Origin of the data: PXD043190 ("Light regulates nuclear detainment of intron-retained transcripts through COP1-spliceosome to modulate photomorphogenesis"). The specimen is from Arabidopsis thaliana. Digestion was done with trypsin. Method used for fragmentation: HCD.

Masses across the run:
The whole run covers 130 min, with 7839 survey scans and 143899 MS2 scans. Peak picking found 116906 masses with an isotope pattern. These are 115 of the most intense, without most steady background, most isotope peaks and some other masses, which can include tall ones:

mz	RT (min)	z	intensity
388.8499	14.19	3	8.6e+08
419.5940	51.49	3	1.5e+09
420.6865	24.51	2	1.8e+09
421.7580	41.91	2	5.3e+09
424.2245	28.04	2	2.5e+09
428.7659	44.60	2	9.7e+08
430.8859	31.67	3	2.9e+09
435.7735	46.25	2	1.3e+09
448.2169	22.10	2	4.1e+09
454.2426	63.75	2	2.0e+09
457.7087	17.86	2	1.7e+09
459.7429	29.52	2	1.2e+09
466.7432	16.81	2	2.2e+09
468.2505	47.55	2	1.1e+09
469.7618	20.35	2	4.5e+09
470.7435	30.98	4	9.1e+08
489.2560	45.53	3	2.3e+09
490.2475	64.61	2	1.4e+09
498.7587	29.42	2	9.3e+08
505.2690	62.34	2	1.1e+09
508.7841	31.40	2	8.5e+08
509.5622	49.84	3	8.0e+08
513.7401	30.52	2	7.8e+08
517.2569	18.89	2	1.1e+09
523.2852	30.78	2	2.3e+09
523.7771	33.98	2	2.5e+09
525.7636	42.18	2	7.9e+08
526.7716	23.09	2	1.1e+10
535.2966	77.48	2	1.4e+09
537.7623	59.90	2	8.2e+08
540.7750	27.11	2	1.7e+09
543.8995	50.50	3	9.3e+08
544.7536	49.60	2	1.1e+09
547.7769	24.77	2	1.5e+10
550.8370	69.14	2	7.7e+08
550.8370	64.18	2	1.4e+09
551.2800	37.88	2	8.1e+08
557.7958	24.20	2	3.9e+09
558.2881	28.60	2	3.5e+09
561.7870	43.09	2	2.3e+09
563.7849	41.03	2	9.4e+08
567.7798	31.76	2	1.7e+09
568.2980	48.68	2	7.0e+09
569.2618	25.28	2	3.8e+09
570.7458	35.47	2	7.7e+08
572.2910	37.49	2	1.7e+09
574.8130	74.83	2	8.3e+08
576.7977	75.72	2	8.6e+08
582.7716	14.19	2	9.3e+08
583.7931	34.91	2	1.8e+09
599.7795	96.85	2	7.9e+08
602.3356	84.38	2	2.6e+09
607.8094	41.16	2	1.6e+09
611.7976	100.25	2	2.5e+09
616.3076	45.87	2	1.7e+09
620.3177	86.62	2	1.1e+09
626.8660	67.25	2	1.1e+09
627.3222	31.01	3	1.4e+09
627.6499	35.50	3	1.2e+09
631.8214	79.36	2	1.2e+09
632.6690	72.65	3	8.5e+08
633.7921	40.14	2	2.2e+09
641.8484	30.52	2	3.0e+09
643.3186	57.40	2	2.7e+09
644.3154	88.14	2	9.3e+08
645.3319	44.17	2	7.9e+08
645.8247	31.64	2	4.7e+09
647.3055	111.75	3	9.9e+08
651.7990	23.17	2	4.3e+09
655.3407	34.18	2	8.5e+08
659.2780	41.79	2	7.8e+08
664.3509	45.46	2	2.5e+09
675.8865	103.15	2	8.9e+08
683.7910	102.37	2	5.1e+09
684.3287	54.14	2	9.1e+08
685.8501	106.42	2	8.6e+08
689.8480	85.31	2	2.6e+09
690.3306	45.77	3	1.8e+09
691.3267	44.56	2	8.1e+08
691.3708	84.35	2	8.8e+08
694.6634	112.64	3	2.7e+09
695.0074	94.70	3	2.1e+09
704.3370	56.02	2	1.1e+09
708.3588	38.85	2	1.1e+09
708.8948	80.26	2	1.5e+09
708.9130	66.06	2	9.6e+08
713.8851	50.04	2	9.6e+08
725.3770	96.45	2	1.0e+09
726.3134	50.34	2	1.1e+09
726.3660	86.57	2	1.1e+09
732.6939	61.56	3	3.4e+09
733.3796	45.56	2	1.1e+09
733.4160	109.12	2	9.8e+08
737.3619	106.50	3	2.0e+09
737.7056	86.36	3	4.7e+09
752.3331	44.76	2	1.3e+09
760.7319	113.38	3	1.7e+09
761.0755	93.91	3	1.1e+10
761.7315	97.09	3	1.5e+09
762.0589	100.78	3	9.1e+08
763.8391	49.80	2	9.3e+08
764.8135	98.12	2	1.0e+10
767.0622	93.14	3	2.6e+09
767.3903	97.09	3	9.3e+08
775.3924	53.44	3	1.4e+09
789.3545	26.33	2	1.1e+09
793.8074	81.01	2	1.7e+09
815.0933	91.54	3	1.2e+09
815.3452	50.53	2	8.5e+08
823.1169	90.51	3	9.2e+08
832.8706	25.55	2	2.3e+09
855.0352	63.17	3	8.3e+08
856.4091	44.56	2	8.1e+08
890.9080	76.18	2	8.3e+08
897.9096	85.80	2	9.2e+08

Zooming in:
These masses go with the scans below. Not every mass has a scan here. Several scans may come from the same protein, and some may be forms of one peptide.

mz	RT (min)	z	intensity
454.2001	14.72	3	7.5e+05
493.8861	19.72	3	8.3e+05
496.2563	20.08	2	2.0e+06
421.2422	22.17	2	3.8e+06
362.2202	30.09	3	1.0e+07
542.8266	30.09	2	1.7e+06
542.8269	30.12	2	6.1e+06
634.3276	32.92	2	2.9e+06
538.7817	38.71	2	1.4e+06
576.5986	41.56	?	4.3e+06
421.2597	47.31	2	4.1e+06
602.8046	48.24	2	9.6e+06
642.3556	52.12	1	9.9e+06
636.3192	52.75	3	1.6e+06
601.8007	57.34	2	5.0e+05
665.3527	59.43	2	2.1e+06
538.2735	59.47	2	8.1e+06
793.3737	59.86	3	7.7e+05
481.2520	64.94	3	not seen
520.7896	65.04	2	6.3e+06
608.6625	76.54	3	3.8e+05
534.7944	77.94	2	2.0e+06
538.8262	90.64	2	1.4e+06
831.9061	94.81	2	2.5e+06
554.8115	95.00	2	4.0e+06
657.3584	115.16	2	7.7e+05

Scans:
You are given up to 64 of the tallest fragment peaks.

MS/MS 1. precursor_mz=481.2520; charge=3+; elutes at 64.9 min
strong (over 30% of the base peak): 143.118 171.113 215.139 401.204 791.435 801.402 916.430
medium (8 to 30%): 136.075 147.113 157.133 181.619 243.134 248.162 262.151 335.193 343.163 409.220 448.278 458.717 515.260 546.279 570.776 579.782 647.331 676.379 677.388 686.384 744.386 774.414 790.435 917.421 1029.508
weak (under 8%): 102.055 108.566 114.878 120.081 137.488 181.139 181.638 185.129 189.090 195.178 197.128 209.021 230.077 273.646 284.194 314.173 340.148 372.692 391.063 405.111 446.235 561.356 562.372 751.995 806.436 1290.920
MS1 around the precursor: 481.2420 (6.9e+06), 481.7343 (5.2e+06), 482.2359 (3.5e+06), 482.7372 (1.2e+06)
Assignment: VALEIDGPTHFSR 99%
Source protein: RAP domain-containing protein, chloroplastic (RAP, Q8VZE7)
Marked peaks: y2 (262.151); y3 (409.220); y4 (546.279); y4 2+ (273.646); y5 (647.331); y6 (744.386); y6 2+ (372.692); y7 (801.402); y7 2+ (401.204); y8 (916.430); y8 2+ (458.717); y9 (1029.508); y9 2+ (515.260); y10 2+ (579.782); b2 (171.113); b3 (284.194); y10-H2O 2+ (570.776); a2 (143.118); int. AL-CO (157.133); int. AL (185.129); int. LE-CO (215.139); int. LE (243.134); int. ALE (314.173); imm. E (102.055); imm. F (120.081)

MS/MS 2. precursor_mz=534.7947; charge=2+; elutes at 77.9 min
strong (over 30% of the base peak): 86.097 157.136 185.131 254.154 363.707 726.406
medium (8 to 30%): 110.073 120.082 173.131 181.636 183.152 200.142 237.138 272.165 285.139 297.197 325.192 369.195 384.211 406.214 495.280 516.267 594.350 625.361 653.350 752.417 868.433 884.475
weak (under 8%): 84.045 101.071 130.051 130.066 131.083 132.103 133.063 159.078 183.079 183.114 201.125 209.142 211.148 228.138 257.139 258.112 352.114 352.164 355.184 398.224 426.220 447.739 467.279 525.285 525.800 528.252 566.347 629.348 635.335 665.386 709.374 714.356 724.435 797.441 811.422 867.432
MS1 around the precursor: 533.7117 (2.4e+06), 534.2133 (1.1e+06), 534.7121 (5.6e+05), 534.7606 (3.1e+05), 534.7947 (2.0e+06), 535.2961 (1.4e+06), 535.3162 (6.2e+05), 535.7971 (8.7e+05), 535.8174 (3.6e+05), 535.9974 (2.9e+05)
Assignment: ALSAPIFHVN 99%
Source protein: 2-oxoglutarate dehydrogenase, mitochondrial (At3g55410, F4IWV2)
Marked peaks: y1 (133.063); y3 (369.195); y4 (516.267); y5 (629.348); y6 (726.406); y6 2+ (363.707); y7 (797.441); y8 (884.475); b2 (185.131); b3 (272.165); y3-NH3 (352.164); y6-NH3 (709.374); b3-H2O (254.154); b4-H2O (325.192); a2 (157.136); precursor-H2O 2+ (525.800); int. SA-CO (131.083); int. SA (159.078); int. LS-CO (173.131); int. PI-CO (183.152); int. LS (201.125); int. HV-CO (209.142); int. PI (211.148); int. HV (237.138); int. FH (285.139); int. FHV (384.211); int. IFH (398.224); int. PIFH (495.280); int. PIFHV (594.350); imm. L/I (86.097); imm. H (110.073); imm. F (120.082)

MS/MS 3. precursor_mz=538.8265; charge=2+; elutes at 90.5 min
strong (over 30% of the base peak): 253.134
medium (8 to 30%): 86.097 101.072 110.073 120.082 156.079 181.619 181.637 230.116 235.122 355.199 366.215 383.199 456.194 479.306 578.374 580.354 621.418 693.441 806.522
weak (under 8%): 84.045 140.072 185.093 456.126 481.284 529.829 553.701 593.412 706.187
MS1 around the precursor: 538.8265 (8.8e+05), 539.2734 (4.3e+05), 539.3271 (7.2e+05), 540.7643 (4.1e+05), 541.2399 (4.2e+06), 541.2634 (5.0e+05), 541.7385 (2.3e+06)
Assignment: QTGLVVLLPH 99%
Source protein: a variant or close relative of 2-oxoglutarate dehydrogenase, mitochondrial (At3g55410, F4IWV2)
Marked peaks: y1 (156.079); y2 (253.134); y3 (366.215); y4 (479.306); y5 (578.374); b2 (230.116); y2-H2O (235.122); b4-NH3 (383.199); b5-H2O (481.284); b6-H2O (580.354); b7-H2O (693.441); b8-H2O (806.522); a1 (101.072); precursor-H2O 2+ (529.829); imm. Q-NH3 (84.045); imm. L/I (86.097); imm. H (110.073)

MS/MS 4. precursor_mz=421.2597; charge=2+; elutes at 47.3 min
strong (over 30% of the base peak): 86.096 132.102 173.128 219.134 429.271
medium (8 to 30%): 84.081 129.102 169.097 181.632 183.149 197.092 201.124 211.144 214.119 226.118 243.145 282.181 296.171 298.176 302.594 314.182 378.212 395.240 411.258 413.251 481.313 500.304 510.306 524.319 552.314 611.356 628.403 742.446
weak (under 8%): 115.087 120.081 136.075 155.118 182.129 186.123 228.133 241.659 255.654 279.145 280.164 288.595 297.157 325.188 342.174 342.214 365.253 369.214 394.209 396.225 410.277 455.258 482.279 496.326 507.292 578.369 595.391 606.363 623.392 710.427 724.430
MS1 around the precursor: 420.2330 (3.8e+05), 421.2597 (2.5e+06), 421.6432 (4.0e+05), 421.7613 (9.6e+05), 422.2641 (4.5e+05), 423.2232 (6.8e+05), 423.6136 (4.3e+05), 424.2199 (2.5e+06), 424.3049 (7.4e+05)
Assignment: VNKAPLSL 99%
Source protein: Large ribosomal subunit protein eL18y (RPL18B, P42791) (or a close relative)
Marked peaks: y1 (132.102); y2 (219.134); y4 (429.271); y5 (500.304); y6 (628.403); y7 (742.446); b2 (214.119); b3 (342.214); b4 (413.251); b5 (510.306); b5 2+ (255.654); b6 (623.392); b7 (710.427); y2-H2O (201.124); y4-H2O (411.258); y7-H2O (724.430); b2-NH3 (197.092); b3-NH3 (325.188); b4-H2O (395.240); b4-NH3 (396.225); b6-NH3 (606.363); a2 (186.123); a6 (595.391); int. AP (169.097); int. PL-CO (183.149); int. PL (211.144); int. NK (243.145); int. PLS-H2O (280.164); int. APL (282.181); int. PLS (298.176); int. NKA (314.182); int. APLS (369.214); int. KAPL (410.277); imm. K-NH3 (84.081); imm. L/I (86.096)

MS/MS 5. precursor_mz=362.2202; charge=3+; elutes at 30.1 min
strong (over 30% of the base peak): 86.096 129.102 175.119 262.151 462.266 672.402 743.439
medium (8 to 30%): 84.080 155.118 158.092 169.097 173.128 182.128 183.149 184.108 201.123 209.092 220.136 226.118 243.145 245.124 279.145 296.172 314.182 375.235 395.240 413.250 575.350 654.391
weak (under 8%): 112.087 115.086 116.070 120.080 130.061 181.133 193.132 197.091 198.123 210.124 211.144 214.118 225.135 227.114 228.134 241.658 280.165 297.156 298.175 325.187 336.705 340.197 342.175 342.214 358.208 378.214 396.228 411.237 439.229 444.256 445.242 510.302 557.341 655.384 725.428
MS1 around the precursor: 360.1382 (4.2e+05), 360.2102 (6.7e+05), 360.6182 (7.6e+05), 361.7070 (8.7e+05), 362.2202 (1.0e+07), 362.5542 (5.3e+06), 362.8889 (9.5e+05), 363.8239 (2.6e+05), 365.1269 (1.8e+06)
Against scan 4, the neutral mass is about 243.13 Da heavier. Shared peaks include scan 4's b2, b3, b4 and b5. Shifted by that mass: scan 4's y1 to 375.235 (y3 here), y2 to 462.266 (y4 here), y4 to 672.402 (y6 here), y5 to 743.439 (y7 here).
Assignment: VNKAPLSLSR 99%
Source protein: Large ribosomal subunit protein eL18y (RPL18B, P42791) (or a close relative)
Marked peaks: y1 (175.119); y2 (262.151); y3 (375.235); y4 (462.266); y5 (575.350); y6 (672.402); y6 2+ (336.705); y7 (743.439); b2 (214.118); b3 (342.214); b4 (413.250); b5 (510.302); y1-NH3 (158.092); y2-NH3 (245.124); y3-NH3 (358.208); y4-H2O (444.256); y4-NH3 (445.242); y5-H2O (557.341); y6-H2O (654.391); y7-H2O (725.428); b2-NH3 (197.091); b3-NH3 (325.187); b4-H2O (395.240); b4-H2O 2+ (198.123); int. AP (169.097); int. LS-CO (173.128); int. PL-CO (183.149); int. LS (201.123); int. PL (211.144); int. NK (243.145); int. PLS-H2O (280.165); int. PLS (298.175); int. NKA (314.182); int. NKAP (411.237); imm. K-NH3 (84.080); imm. L/I (86.096); imm. R-NH3 (112.087)

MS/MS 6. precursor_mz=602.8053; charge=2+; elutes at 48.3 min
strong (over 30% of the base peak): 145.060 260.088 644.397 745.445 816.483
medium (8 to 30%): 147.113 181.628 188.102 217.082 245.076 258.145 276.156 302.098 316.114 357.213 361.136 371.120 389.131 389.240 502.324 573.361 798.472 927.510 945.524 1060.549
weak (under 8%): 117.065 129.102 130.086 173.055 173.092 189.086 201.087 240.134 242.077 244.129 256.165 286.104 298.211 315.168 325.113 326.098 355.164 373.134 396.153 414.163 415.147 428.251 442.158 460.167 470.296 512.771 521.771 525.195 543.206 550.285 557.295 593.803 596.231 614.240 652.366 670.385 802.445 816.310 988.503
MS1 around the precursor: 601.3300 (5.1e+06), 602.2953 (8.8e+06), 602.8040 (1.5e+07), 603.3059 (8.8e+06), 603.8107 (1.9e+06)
Assignment: SGDEATAALLEK 99%
Source protein: Protein CHLOROPLAST J-LIKE DOMAIN 1, chloroplastic (CJD1, Q93WG3)
Marked peaks: y1 (147.113); y2 (276.156); y3 (389.240); y4 (502.324); y5 (573.361); y6 (644.397); y7 (745.445); y8 (816.483); y9 (945.524); y10 (1060.549); b2 (145.060); b3 (260.088); b4 (389.131); b5 (460.167); y1-H2O (129.102); y1-NH3 (130.086); y2-H2O (258.145); y8-H2O (798.472); y9-H2O (927.510); y10-H2O 2+ (521.771); y11-H2O 2+ (550.285); b3-H2O (242.077); b4-H2O (371.120); b5-H2O (442.158); b6-H2O (543.206); b7-H2O (614.240); a2 (117.065); a4 (361.136); precursor-H2O 2+ (593.803); int. GD (173.055); int. AT (173.092); int. EA (201.087); int. DE-CO (217.082); int. ATA (244.129); int. DE (245.076); int. AAL (256.165); int. ALL (298.211); int. GDE (302.098); int. ATAA (315.168); int. DEA (316.114); int. TAAL (357.213); int. GDEA (373.134)

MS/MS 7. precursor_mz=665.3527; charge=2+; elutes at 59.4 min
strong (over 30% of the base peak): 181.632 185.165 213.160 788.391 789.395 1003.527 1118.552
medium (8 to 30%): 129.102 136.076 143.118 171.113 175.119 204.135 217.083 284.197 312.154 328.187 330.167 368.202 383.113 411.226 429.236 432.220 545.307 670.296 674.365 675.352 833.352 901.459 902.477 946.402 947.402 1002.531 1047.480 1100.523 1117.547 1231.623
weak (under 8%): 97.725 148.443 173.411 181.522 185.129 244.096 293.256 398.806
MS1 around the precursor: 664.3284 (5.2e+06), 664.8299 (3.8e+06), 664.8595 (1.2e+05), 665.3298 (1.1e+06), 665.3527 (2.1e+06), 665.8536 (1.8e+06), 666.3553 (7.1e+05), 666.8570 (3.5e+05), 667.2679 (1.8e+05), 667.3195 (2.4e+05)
Assignment: VLDTINEIQER 99%
Source protein: Syntaxin-121 (SYP121, Q9ZSD4)
Marked peaks: y1 (175.119); y3 (432.220); y4 (545.307); y6 (788.391); y8 (1002.531); y9 (1117.547); b2 (213.160); b3 (328.187); b4 (429.236); y9-NH3 (1100.523); b4-H2O (411.226); a2 (185.165); int. LDT-H2O (312.154); int. LDT (330.167)

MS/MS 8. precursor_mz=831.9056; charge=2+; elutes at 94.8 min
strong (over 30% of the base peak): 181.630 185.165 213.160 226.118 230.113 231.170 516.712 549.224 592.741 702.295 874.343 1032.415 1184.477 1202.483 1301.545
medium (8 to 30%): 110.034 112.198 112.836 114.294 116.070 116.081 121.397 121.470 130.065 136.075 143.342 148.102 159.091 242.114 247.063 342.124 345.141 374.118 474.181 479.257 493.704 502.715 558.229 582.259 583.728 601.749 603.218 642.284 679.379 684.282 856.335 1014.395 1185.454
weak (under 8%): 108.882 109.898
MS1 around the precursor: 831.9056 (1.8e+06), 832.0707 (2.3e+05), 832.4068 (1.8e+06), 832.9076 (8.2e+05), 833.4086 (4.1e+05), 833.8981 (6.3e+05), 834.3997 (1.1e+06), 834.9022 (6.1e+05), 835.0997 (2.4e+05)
Assignment: TQDEEVGDGTTSVIVL 99%
Source protein: T-complex protein 1 subunit gamma (CCT3, Q84WV1)
Marked peaks: y2 (231.170); b2 (230.113); b3 (345.141); b4 (474.181); b6 (702.295); b8 (874.343); b10 (1032.415); y2-H2O (213.160); b6-H2O (684.282); b8-H2O (856.335); b10-H2O (1014.395); b12-H2O (1202.483); b13-H2O (1301.545); int. DEE (374.118)

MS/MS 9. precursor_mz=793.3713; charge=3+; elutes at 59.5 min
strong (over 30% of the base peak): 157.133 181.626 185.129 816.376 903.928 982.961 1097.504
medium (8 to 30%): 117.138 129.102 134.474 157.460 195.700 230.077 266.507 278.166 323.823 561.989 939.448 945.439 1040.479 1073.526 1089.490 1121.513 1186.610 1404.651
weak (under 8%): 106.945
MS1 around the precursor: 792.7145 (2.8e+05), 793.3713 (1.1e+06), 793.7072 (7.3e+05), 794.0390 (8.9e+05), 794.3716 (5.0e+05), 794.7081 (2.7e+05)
Assignment: AINDSASSEVSMIKEPADQEEK 90%
Source protein: Similarity to heat shock protein (Q9FND5)
Marked peaks: y7 (816.376); y9 (1073.526); y10 (1186.610); y12 (1404.651); y16 2+ (903.928); y17 2+ (939.448); y18 2+ (982.961); y19 2+ (1040.479); y20 2+ (1097.504); b2 (185.129); y1-H2O (129.102); a2 (157.133); int. ND (230.077)

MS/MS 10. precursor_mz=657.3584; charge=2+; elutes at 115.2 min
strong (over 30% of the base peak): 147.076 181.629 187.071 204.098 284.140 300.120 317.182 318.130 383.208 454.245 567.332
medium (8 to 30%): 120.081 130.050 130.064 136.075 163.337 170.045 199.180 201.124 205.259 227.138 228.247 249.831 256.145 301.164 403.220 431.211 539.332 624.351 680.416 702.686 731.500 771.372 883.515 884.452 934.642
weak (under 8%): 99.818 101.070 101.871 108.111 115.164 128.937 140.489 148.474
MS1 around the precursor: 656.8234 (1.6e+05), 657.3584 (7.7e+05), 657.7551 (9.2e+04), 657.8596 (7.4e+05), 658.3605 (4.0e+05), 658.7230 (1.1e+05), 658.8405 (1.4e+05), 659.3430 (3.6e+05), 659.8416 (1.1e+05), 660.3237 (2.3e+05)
Assignment: TTDIPWVALIGQ 99%
Source protein: Dynamin-2B (DRP2B, Q9LQ55)
Marked peaks: y1 (147.076); y2 (204.098); y3 (317.182); b3 (318.130); b4 (431.211); b8 (884.452); y1-NH3 (130.050); y2-NH3 (187.071); b3-H2O (300.120); a4 (403.220); int. PW-CO (256.145); int. PW (284.140); int. PWV (383.208); int. PWVA (454.245); int. PWVAL (567.332); int. PWVALI (680.416); imm. Q (101.070)

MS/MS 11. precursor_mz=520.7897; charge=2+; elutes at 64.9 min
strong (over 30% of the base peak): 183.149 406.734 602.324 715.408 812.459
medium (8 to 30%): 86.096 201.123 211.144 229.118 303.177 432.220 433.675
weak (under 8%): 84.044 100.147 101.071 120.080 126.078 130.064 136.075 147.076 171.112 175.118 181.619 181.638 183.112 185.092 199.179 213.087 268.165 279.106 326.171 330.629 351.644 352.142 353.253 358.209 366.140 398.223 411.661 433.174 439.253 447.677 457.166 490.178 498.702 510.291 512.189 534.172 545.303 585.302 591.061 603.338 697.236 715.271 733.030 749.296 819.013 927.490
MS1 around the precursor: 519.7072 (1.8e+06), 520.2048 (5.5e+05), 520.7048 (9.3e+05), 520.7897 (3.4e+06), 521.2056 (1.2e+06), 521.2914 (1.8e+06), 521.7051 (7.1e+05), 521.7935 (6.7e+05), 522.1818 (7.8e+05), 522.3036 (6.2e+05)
Assignment: LDPLGLEQR 99%
Source protein: 2-oxoglutarate dehydrogenase, mitochondrial (At3g55410, F4IWV2)
Marked peaks: y1 (175.118); y2 (303.177); y3 (432.220); y4 (545.303); y5 (602.324); y6 (715.408); y6 2+ (358.209); y7 (812.459); y7 2+ (406.734); y8 (927.490); b2 (229.118); b3 (326.171); b4 (439.253); y5-NH3 (585.302); y7-NH3 2+ (398.223); a2 (201.123); int. LG (171.112); int. PL-CO (183.149); int. DP-CO (185.092); int. PL (211.144); int. DP (213.087); int. PLG (268.165); int. PLGLE (510.291); imm. E-H2O (84.044); imm. L/I (86.096); imm. Q (101.071)

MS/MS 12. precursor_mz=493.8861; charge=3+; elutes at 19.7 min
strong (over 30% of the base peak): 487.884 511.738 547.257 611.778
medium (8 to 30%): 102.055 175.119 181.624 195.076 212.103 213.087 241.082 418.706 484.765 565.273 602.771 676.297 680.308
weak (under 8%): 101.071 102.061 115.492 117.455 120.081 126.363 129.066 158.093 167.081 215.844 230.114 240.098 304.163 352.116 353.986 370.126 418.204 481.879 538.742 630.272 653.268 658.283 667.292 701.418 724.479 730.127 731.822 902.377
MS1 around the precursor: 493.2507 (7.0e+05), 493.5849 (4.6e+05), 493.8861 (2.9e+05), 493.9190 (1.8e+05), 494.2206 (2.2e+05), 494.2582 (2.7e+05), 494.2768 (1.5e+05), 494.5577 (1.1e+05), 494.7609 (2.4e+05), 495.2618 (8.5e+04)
Assignment: QEEAGERDFNER 99%
Source protein: Protein CROWDED NUCLEI 3 (CRWN3, Q9CA42)
Marked peaks: y1 (175.119); y2 (304.163); y3 (418.204); y4 (565.273); y5 (680.308); y6 2+ (418.706); y8 2+ (511.738); y9 2+ (547.257); y10 2+ (611.778); y11 2+ (676.297); b11 2+ (653.268); y1-NH3 (158.093); y9-NH3 2+ (538.742); y10-H2O 2+ (602.771); y11-H2O 2+ (667.292); b2-H2O (240.098); b2-NH3 (241.082); b3-NH3 (370.126); a1 (101.071); a2 (230.114); precursor-H2O 3+ (487.884); int. AG (129.066); imm. E (102.055); imm. F (120.081)

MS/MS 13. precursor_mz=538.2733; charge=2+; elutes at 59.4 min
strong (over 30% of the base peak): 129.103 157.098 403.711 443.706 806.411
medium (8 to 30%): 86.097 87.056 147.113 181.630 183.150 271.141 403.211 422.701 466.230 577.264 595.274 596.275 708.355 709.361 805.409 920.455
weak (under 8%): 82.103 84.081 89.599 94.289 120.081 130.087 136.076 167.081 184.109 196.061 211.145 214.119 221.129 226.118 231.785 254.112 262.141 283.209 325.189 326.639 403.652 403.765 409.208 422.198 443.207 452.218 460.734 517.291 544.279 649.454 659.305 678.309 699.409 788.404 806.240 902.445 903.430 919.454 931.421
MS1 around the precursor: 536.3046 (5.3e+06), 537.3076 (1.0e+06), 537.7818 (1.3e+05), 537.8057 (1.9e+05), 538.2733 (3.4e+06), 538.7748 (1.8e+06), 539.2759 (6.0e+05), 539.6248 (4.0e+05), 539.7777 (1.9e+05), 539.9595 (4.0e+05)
Assignment: GVNPIEGFDK 99%
Source protein: Protein CHLOROPLAST J-LIKE DOMAIN 1, chloroplastic (CJD1, Q93WG3)
Marked peaks: y1 (147.113); y2 (262.141); y3 (409.208); y4 (466.230); y5 (595.274); y6 (708.355); y7 (805.409); y7 2+ (403.211); y8 (919.454); b2 (157.098); b3 (271.141); y1-NH3 (130.087); y5-H2O (577.264); b3-NH3 (254.112); a2 (129.103); int. PI-CO (183.150); int. PI (211.145); int. VN (214.119); int. NPI (325.189); int. PIEGF (544.279); int. PIEGFD (659.305); imm. K-NH3 (84.081); imm. L/I (86.097); imm. N (87.056); imm. F (120.081)

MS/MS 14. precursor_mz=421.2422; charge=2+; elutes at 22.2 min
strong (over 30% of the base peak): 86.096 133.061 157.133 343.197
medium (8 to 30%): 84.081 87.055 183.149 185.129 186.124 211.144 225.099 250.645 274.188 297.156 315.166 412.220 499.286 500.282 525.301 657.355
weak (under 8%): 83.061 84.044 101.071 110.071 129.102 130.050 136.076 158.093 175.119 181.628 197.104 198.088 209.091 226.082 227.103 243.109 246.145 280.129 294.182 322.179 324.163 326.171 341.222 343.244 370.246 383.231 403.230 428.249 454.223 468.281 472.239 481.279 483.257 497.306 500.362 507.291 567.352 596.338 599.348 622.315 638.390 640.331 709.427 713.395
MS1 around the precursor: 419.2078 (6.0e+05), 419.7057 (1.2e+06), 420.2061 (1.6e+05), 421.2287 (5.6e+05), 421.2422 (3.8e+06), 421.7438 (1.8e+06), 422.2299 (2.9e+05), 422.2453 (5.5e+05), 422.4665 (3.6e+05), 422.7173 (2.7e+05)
Assignment: AIGKEPIN 98%
Source protein: 2-oxoglutarate dehydrogenase, mitochondrial (At3g55410, F4IWV2)
Marked peaks: y1 (133.061); y2 (246.145); y3 (343.197); y4 (472.239); y6 (657.355); b2 (185.129); b4 (370.246); b5 (499.286); b6 (596.338); b7 (709.427); y3-NH3 (326.171); y4-H2O (454.223); y6-NH3 (640.331); b5-H2O (481.279); a2 (157.133); int. PI-CO (183.149); int. GK (186.124); int. EP-H2O (209.091); int. PI (211.144); int. EP (227.103); int. GKE-H2O (297.156); int. GKE (315.166); int. GKEP (412.220); int. IGKE (428.249); int. KEPI (468.281); imm. E-H2O (84.044); imm. K-NH3 (84.081); imm. L/I (86.096); imm. N (87.055)

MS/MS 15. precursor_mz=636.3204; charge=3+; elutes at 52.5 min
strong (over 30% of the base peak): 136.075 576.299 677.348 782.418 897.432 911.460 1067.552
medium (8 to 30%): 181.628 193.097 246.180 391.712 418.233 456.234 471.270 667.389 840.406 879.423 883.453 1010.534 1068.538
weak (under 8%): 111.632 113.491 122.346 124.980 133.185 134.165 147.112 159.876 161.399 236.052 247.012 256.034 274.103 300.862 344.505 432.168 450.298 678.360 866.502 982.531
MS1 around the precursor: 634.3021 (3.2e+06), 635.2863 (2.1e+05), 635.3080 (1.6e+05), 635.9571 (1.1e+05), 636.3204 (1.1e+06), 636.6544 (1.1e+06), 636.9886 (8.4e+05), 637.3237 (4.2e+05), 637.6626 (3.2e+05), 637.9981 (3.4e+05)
Assignment: SGGIRPVDEVGYTGTGDVK 99%
Source protein: 2-oxoglutarate dehydrogenase, mitochondrial (At3g55410, F4IWV2)
Marked peaks: y1 (147.112); y2 (246.180); y4 (418.233); y6 (576.299); y7 (677.348); y8 (840.406); y9 (897.432); b5 (471.270); b7 (667.389); b8 (782.418); b8 2+ (391.712); b9 (911.460); b9 2+ (456.234); b10 (1010.534); b11 (1067.552); y9-H2O (879.423); a10 (982.531); int. TGD (274.103); imm. Y (136.075)

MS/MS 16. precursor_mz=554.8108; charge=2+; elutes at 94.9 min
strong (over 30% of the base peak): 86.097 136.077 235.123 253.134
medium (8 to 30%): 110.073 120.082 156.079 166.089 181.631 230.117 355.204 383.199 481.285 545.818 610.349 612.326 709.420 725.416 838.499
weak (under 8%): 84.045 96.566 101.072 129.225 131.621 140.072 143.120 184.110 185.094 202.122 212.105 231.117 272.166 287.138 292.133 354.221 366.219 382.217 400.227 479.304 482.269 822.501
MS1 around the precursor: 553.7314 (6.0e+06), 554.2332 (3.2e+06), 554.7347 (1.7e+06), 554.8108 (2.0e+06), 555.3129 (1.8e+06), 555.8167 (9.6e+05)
Assignment: QTGLVMLLPH 99%
Source protein: 2-oxoglutarate dehydrogenase, mitochondrial (At3g55410, F4IWV2)
Marked peaks: y1 (156.079); y2 (253.134); y3 (366.219); y4 (479.304); y5 (610.349); y6 (709.420); y7 (822.501); b2 (230.117); b3 (287.138); b4 (400.227); y2-H2O (235.123); b2-H2O (212.105); b4-H2O (382.217); b4-NH3 (383.199); b5-H2O (481.285); b5-NH3 (482.269); b6-H2O (612.326); b7-H2O (725.416); b8-H2O (838.499); a1 (101.072); a2 (202.122); precursor-H2O 2+ (545.818); int. VM (231.117); int. TGL (272.166); imm. Q-NH3 (84.045); imm. L/I (86.097); imm. H (110.073)

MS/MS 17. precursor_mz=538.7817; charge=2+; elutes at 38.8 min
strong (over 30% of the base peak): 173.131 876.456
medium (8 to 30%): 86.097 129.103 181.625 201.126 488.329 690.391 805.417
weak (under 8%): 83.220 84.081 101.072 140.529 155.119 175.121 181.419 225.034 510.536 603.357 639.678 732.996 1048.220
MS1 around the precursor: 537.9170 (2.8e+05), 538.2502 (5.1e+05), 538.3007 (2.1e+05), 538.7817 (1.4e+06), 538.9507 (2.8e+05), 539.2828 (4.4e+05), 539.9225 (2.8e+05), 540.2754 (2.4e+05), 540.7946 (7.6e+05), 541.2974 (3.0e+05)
Assignment: TVADSDSIIR 99%
Source protein: Uncharacterized protein AT4g27750 (At4g27750, Q9T097)
Marked peaks: y1 (175.121); y4 (488.329); y5 (603.357); y6 (690.391); y7 (805.417); y8 (876.456); b2 (201.126); a2 (173.131); imm. L/I (86.097)

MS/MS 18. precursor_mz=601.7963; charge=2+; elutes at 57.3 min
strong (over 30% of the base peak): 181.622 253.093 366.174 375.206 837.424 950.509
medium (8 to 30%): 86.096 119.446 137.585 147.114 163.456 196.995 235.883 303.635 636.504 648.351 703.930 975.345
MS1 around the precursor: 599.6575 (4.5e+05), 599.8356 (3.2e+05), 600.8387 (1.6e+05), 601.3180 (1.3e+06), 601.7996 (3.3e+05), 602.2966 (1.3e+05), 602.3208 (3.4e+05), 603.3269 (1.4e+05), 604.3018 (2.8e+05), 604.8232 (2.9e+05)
Assignment: DHIFSVEPMK 80%
Source protein: Uncharacterized protein AT4g27750 (At4g27750, Q9T097), if the peptide is right
Marked peaks: y1 (147.114); y3 (375.206); y7 (837.424); y8 (950.509); b2 (253.093); b3 (366.174); imm. L/I (86.096)

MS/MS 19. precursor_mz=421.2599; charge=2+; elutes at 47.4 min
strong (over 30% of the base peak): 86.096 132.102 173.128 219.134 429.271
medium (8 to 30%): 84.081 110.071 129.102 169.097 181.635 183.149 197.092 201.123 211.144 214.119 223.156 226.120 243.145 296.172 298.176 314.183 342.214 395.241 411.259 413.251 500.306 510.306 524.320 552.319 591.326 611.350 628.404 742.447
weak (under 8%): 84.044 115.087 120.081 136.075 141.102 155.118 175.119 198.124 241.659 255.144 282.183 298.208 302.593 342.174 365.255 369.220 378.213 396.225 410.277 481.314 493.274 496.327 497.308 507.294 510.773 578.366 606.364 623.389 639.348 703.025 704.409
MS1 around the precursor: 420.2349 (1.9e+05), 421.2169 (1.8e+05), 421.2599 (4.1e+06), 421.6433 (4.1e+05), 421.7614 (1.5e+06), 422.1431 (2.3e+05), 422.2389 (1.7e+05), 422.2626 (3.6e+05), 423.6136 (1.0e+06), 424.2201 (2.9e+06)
The same precursor as scan 4 and at about the same time. Recurring here: that scan's b5, b6, y1, y2, y4, y5, y6 and y7.
Assignment: VNKAPLSL 99%
Source protein: Large ribosomal subunit protein eL18y (RPL18B, P42791) (or a close relative)
Marked peaks: y1 (132.102); y2 (219.134); y4 (429.271); y5 (500.306); y6 (628.404); y7 (742.447); b2 (214.119); b3 (342.214); b4 (413.251); b5 (510.306); b6 (623.389); y2-H2O (201.123); y4-H2O (411.259); b2-NH3 (197.092); b4-H2O (395.241); b4-NH3 (396.225); b4-H2O 2+ (198.124); b5-NH3 (493.274); b6-NH3 (606.364); int. AP-CO (141.102); int. AP (169.097); int. PL-CO (183.149); int. PL (211.144); int. NK (243.145); int. APL (282.183); int. PLS (298.176); int. NKA (314.183); int. KAPL (410.277); imm. K-NH3 (84.081); imm. L/I (86.096)

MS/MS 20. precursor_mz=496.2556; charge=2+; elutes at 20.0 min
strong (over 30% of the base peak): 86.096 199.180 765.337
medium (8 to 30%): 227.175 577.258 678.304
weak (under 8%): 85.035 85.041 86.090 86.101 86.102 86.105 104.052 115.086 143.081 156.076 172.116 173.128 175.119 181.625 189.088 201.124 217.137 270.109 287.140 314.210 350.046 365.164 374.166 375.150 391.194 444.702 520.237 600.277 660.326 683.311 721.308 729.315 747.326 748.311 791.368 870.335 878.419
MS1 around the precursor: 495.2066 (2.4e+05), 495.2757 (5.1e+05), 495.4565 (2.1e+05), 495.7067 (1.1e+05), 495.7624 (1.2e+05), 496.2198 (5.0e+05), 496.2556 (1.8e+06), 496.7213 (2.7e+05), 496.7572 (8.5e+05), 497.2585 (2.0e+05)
Assignment: LISTGESER 99%
Source protein: Syntaxin-121 (SYP121, Q9ZSD4)
Marked peaks: y1 (175.119); y3 (391.194); y4 (520.237); y5 (577.258); y6 (678.304); y7 (765.337); y8 (878.419); b2 (227.175); b3 (314.210); y3-NH3 (374.166); y7-H2O (747.326); y7-NH3 (748.311); a2 (199.180); int. IS-CO (173.128); int. ST (189.088); int. IS (201.124); int. STGE (375.150); imm. L/I (86.096)

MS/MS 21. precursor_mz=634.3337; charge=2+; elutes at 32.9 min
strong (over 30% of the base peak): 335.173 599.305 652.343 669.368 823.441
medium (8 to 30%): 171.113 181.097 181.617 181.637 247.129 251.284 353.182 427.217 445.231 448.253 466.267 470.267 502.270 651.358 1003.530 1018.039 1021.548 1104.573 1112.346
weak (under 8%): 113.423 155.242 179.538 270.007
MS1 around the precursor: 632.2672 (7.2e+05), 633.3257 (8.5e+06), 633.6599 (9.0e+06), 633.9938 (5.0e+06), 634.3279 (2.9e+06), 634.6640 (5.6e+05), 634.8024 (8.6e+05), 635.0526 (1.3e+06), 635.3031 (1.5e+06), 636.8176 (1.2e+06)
Assignment: KGVQGAQPGPTLD 85%
Source protein: PTI1-like tyrosine-protein kinase 1 (PTI11, Q8H1G6) (or a close relative)
Marked peaks: y2 (247.129); y4 (445.231); y6 (599.305); b5 (470.267); b7 (669.368); b9 (823.441); b11 (1021.548); y4-H2O (427.217); b7-H2O (651.358); b7-NH3 (652.343); b11-H2O (1003.530); b11-H2O 2+ (502.270); int. PGPT (353.182); int. PGPTL (466.267)

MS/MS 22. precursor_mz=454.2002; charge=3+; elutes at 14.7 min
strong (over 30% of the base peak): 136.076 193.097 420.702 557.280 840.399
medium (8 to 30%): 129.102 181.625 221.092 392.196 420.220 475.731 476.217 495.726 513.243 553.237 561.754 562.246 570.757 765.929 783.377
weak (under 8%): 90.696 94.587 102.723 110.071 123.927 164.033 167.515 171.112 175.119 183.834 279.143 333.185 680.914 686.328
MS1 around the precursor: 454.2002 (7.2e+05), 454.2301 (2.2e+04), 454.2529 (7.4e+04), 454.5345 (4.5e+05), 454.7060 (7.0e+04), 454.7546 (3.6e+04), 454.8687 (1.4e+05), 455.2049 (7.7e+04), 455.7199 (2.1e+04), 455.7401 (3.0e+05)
Assignment: GYDGQGPEHSSAR 99%
Source protein: 2-oxoglutarate dehydrogenase, mitochondrial (At3g55410, F4IWV2)
Marked peaks: y1 (175.119); y3 (333.185); y4 (420.220); y5 (557.280); y5 2+ (279.143); y6 (686.328); y7 (783.377); y7 2+ (392.196); y8 (840.399); y8 2+ (420.702); y10 2+ (513.243); y11 2+ (570.757); b2 (221.092); y9-H2O 2+ (475.731); y9-NH3 2+ (476.217); y11-H2O 2+ (561.754); y11-NH3 2+ (562.246); a2 (193.097); imm. H (110.071); imm. Y (136.076)

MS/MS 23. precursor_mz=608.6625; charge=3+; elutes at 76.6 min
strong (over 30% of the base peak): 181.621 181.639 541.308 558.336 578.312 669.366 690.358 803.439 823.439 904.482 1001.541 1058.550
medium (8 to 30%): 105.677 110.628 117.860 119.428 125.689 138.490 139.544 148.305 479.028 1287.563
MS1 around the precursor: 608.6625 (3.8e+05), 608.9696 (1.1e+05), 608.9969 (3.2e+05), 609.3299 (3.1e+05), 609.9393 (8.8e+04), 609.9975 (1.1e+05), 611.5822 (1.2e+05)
Assignment: KGVQGAQPGPTLDWITR 45%; KGVQGAQPGPTLDWLTR 45%
I/L variants: identical fragment masses.
Source protein: PTI1-like tyrosine-protein kinase 1 (PTI11, Q8H1G6) (or a close relative)
Marked peaks (top candidate): y5 (690.358); y6 (803.439); y7 (904.482); y8 (1001.541); y9 (1058.550); y10 2+ (578.312); b6 (541.308); b7 (669.366); b9 (823.439)

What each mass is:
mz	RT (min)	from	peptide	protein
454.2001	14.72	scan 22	GYDGQGPEHSSAR	2-oxoglutarate dehydrogenase, mitochondrial (F4IWV2)
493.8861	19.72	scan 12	QEEAGERDFNER	CRWN3
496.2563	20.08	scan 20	LISTGESER	SYP121
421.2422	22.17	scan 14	AIGKEPIN	2-oxoglutarate dehydrogenase, mitochondrial (F4IWV2)
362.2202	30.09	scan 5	VNKAPLSLSR	RPL18B (or a close relative)
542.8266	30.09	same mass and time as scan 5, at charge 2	VNKAPLSLSR	RPL18B (or a close relative)
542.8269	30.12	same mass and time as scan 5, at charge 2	VNKAPLSLSR	RPL18B (or a close relative)
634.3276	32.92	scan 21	KGVQGAQPGPTLD	PTI11 (or a close relative)
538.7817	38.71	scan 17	TVADSDSIIR	Uncharacterized protein AT4g27750 (Q9T097)
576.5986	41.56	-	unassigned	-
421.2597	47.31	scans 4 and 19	VNKAPLSL	RPL18B (or a close relative)
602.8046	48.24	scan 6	SGDEATAALLEK	CJD1
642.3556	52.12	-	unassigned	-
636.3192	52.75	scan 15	SGGIRPVDEVGYTGTGDVK	2-oxoglutarate dehydrogenase, mitochondrial (F4IWV2)
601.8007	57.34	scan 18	DHIFSVEPMK (uncertain)	Uncharacterized protein AT4g27750 (Q9T097), if the peptide is right
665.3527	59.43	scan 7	VLDTINEIQER	SYP121
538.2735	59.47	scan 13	GVNPIEGFDK	CJD1
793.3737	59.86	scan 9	AINDSASSEVSMIKEPADQEEK	Similarity to heat shock protein (Q9FND5)
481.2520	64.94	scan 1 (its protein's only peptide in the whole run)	VALEIDGPTHFSR	RAP (rests on one peptide)
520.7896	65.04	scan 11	LDPLGLEQR	2-oxoglutarate dehydrogenase, mitochondrial (F4IWV2)
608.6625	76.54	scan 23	KGVQGAQPGPTLDWITR (I or L uncertain)	PTI11 (or a close relative)
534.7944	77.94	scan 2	ALSAPIFHVN	2-oxoglutarate dehydrogenase, mitochondrial (F4IWV2)
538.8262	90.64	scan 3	QTGLVVLLPH	a variant or close relative of 2-oxoglutarate dehydrogenase, mitochondrial (F4IWV2)
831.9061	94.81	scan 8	TQDEEVGDGTTSVIVL	CCT3
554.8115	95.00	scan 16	QTGLVMLLPH	2-oxoglutarate dehydrogenase, mitochondrial (F4IWV2)
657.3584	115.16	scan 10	TTDIPWVALIGQ	DRP2B

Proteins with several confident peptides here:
- Scans 2, 3, 11, 14, 15, 16 and 22: 7 peptides of 2-oxoglutarate dehydrogenase, mitochondrial (At3g55410, F4IWV2) or of its close relatives.
- Scans 4, 5 and 19: 2 peptides of Large ribosomal subunit protein eL18y (RPL18B, P42791). These scans cover residues 57-66 of its 187 residues. Each could also come from a close relative.
- Scans 6 and 13: 2 peptides of Protein CHLOROPLAST J-LIKE DOMAIN 1, chloroplastic (CJD1, Q93WG3). These scans cover residues 80-89 and 104-115 of its 294 residues.
- Scans 7 and 20: 2 peptides of Syntaxin-121 (SYP121, Q9ZSD4). These scans cover residues 188-196 and 210-220 of its 346 residues.
- Scans 21 and 23: 2 peptides of PTI1-like tyrosine-protein kinase 1 (PTI11, Q8H1G6). These scans cover residues 158-174 of its 361 residues. Each could also come from a close relative.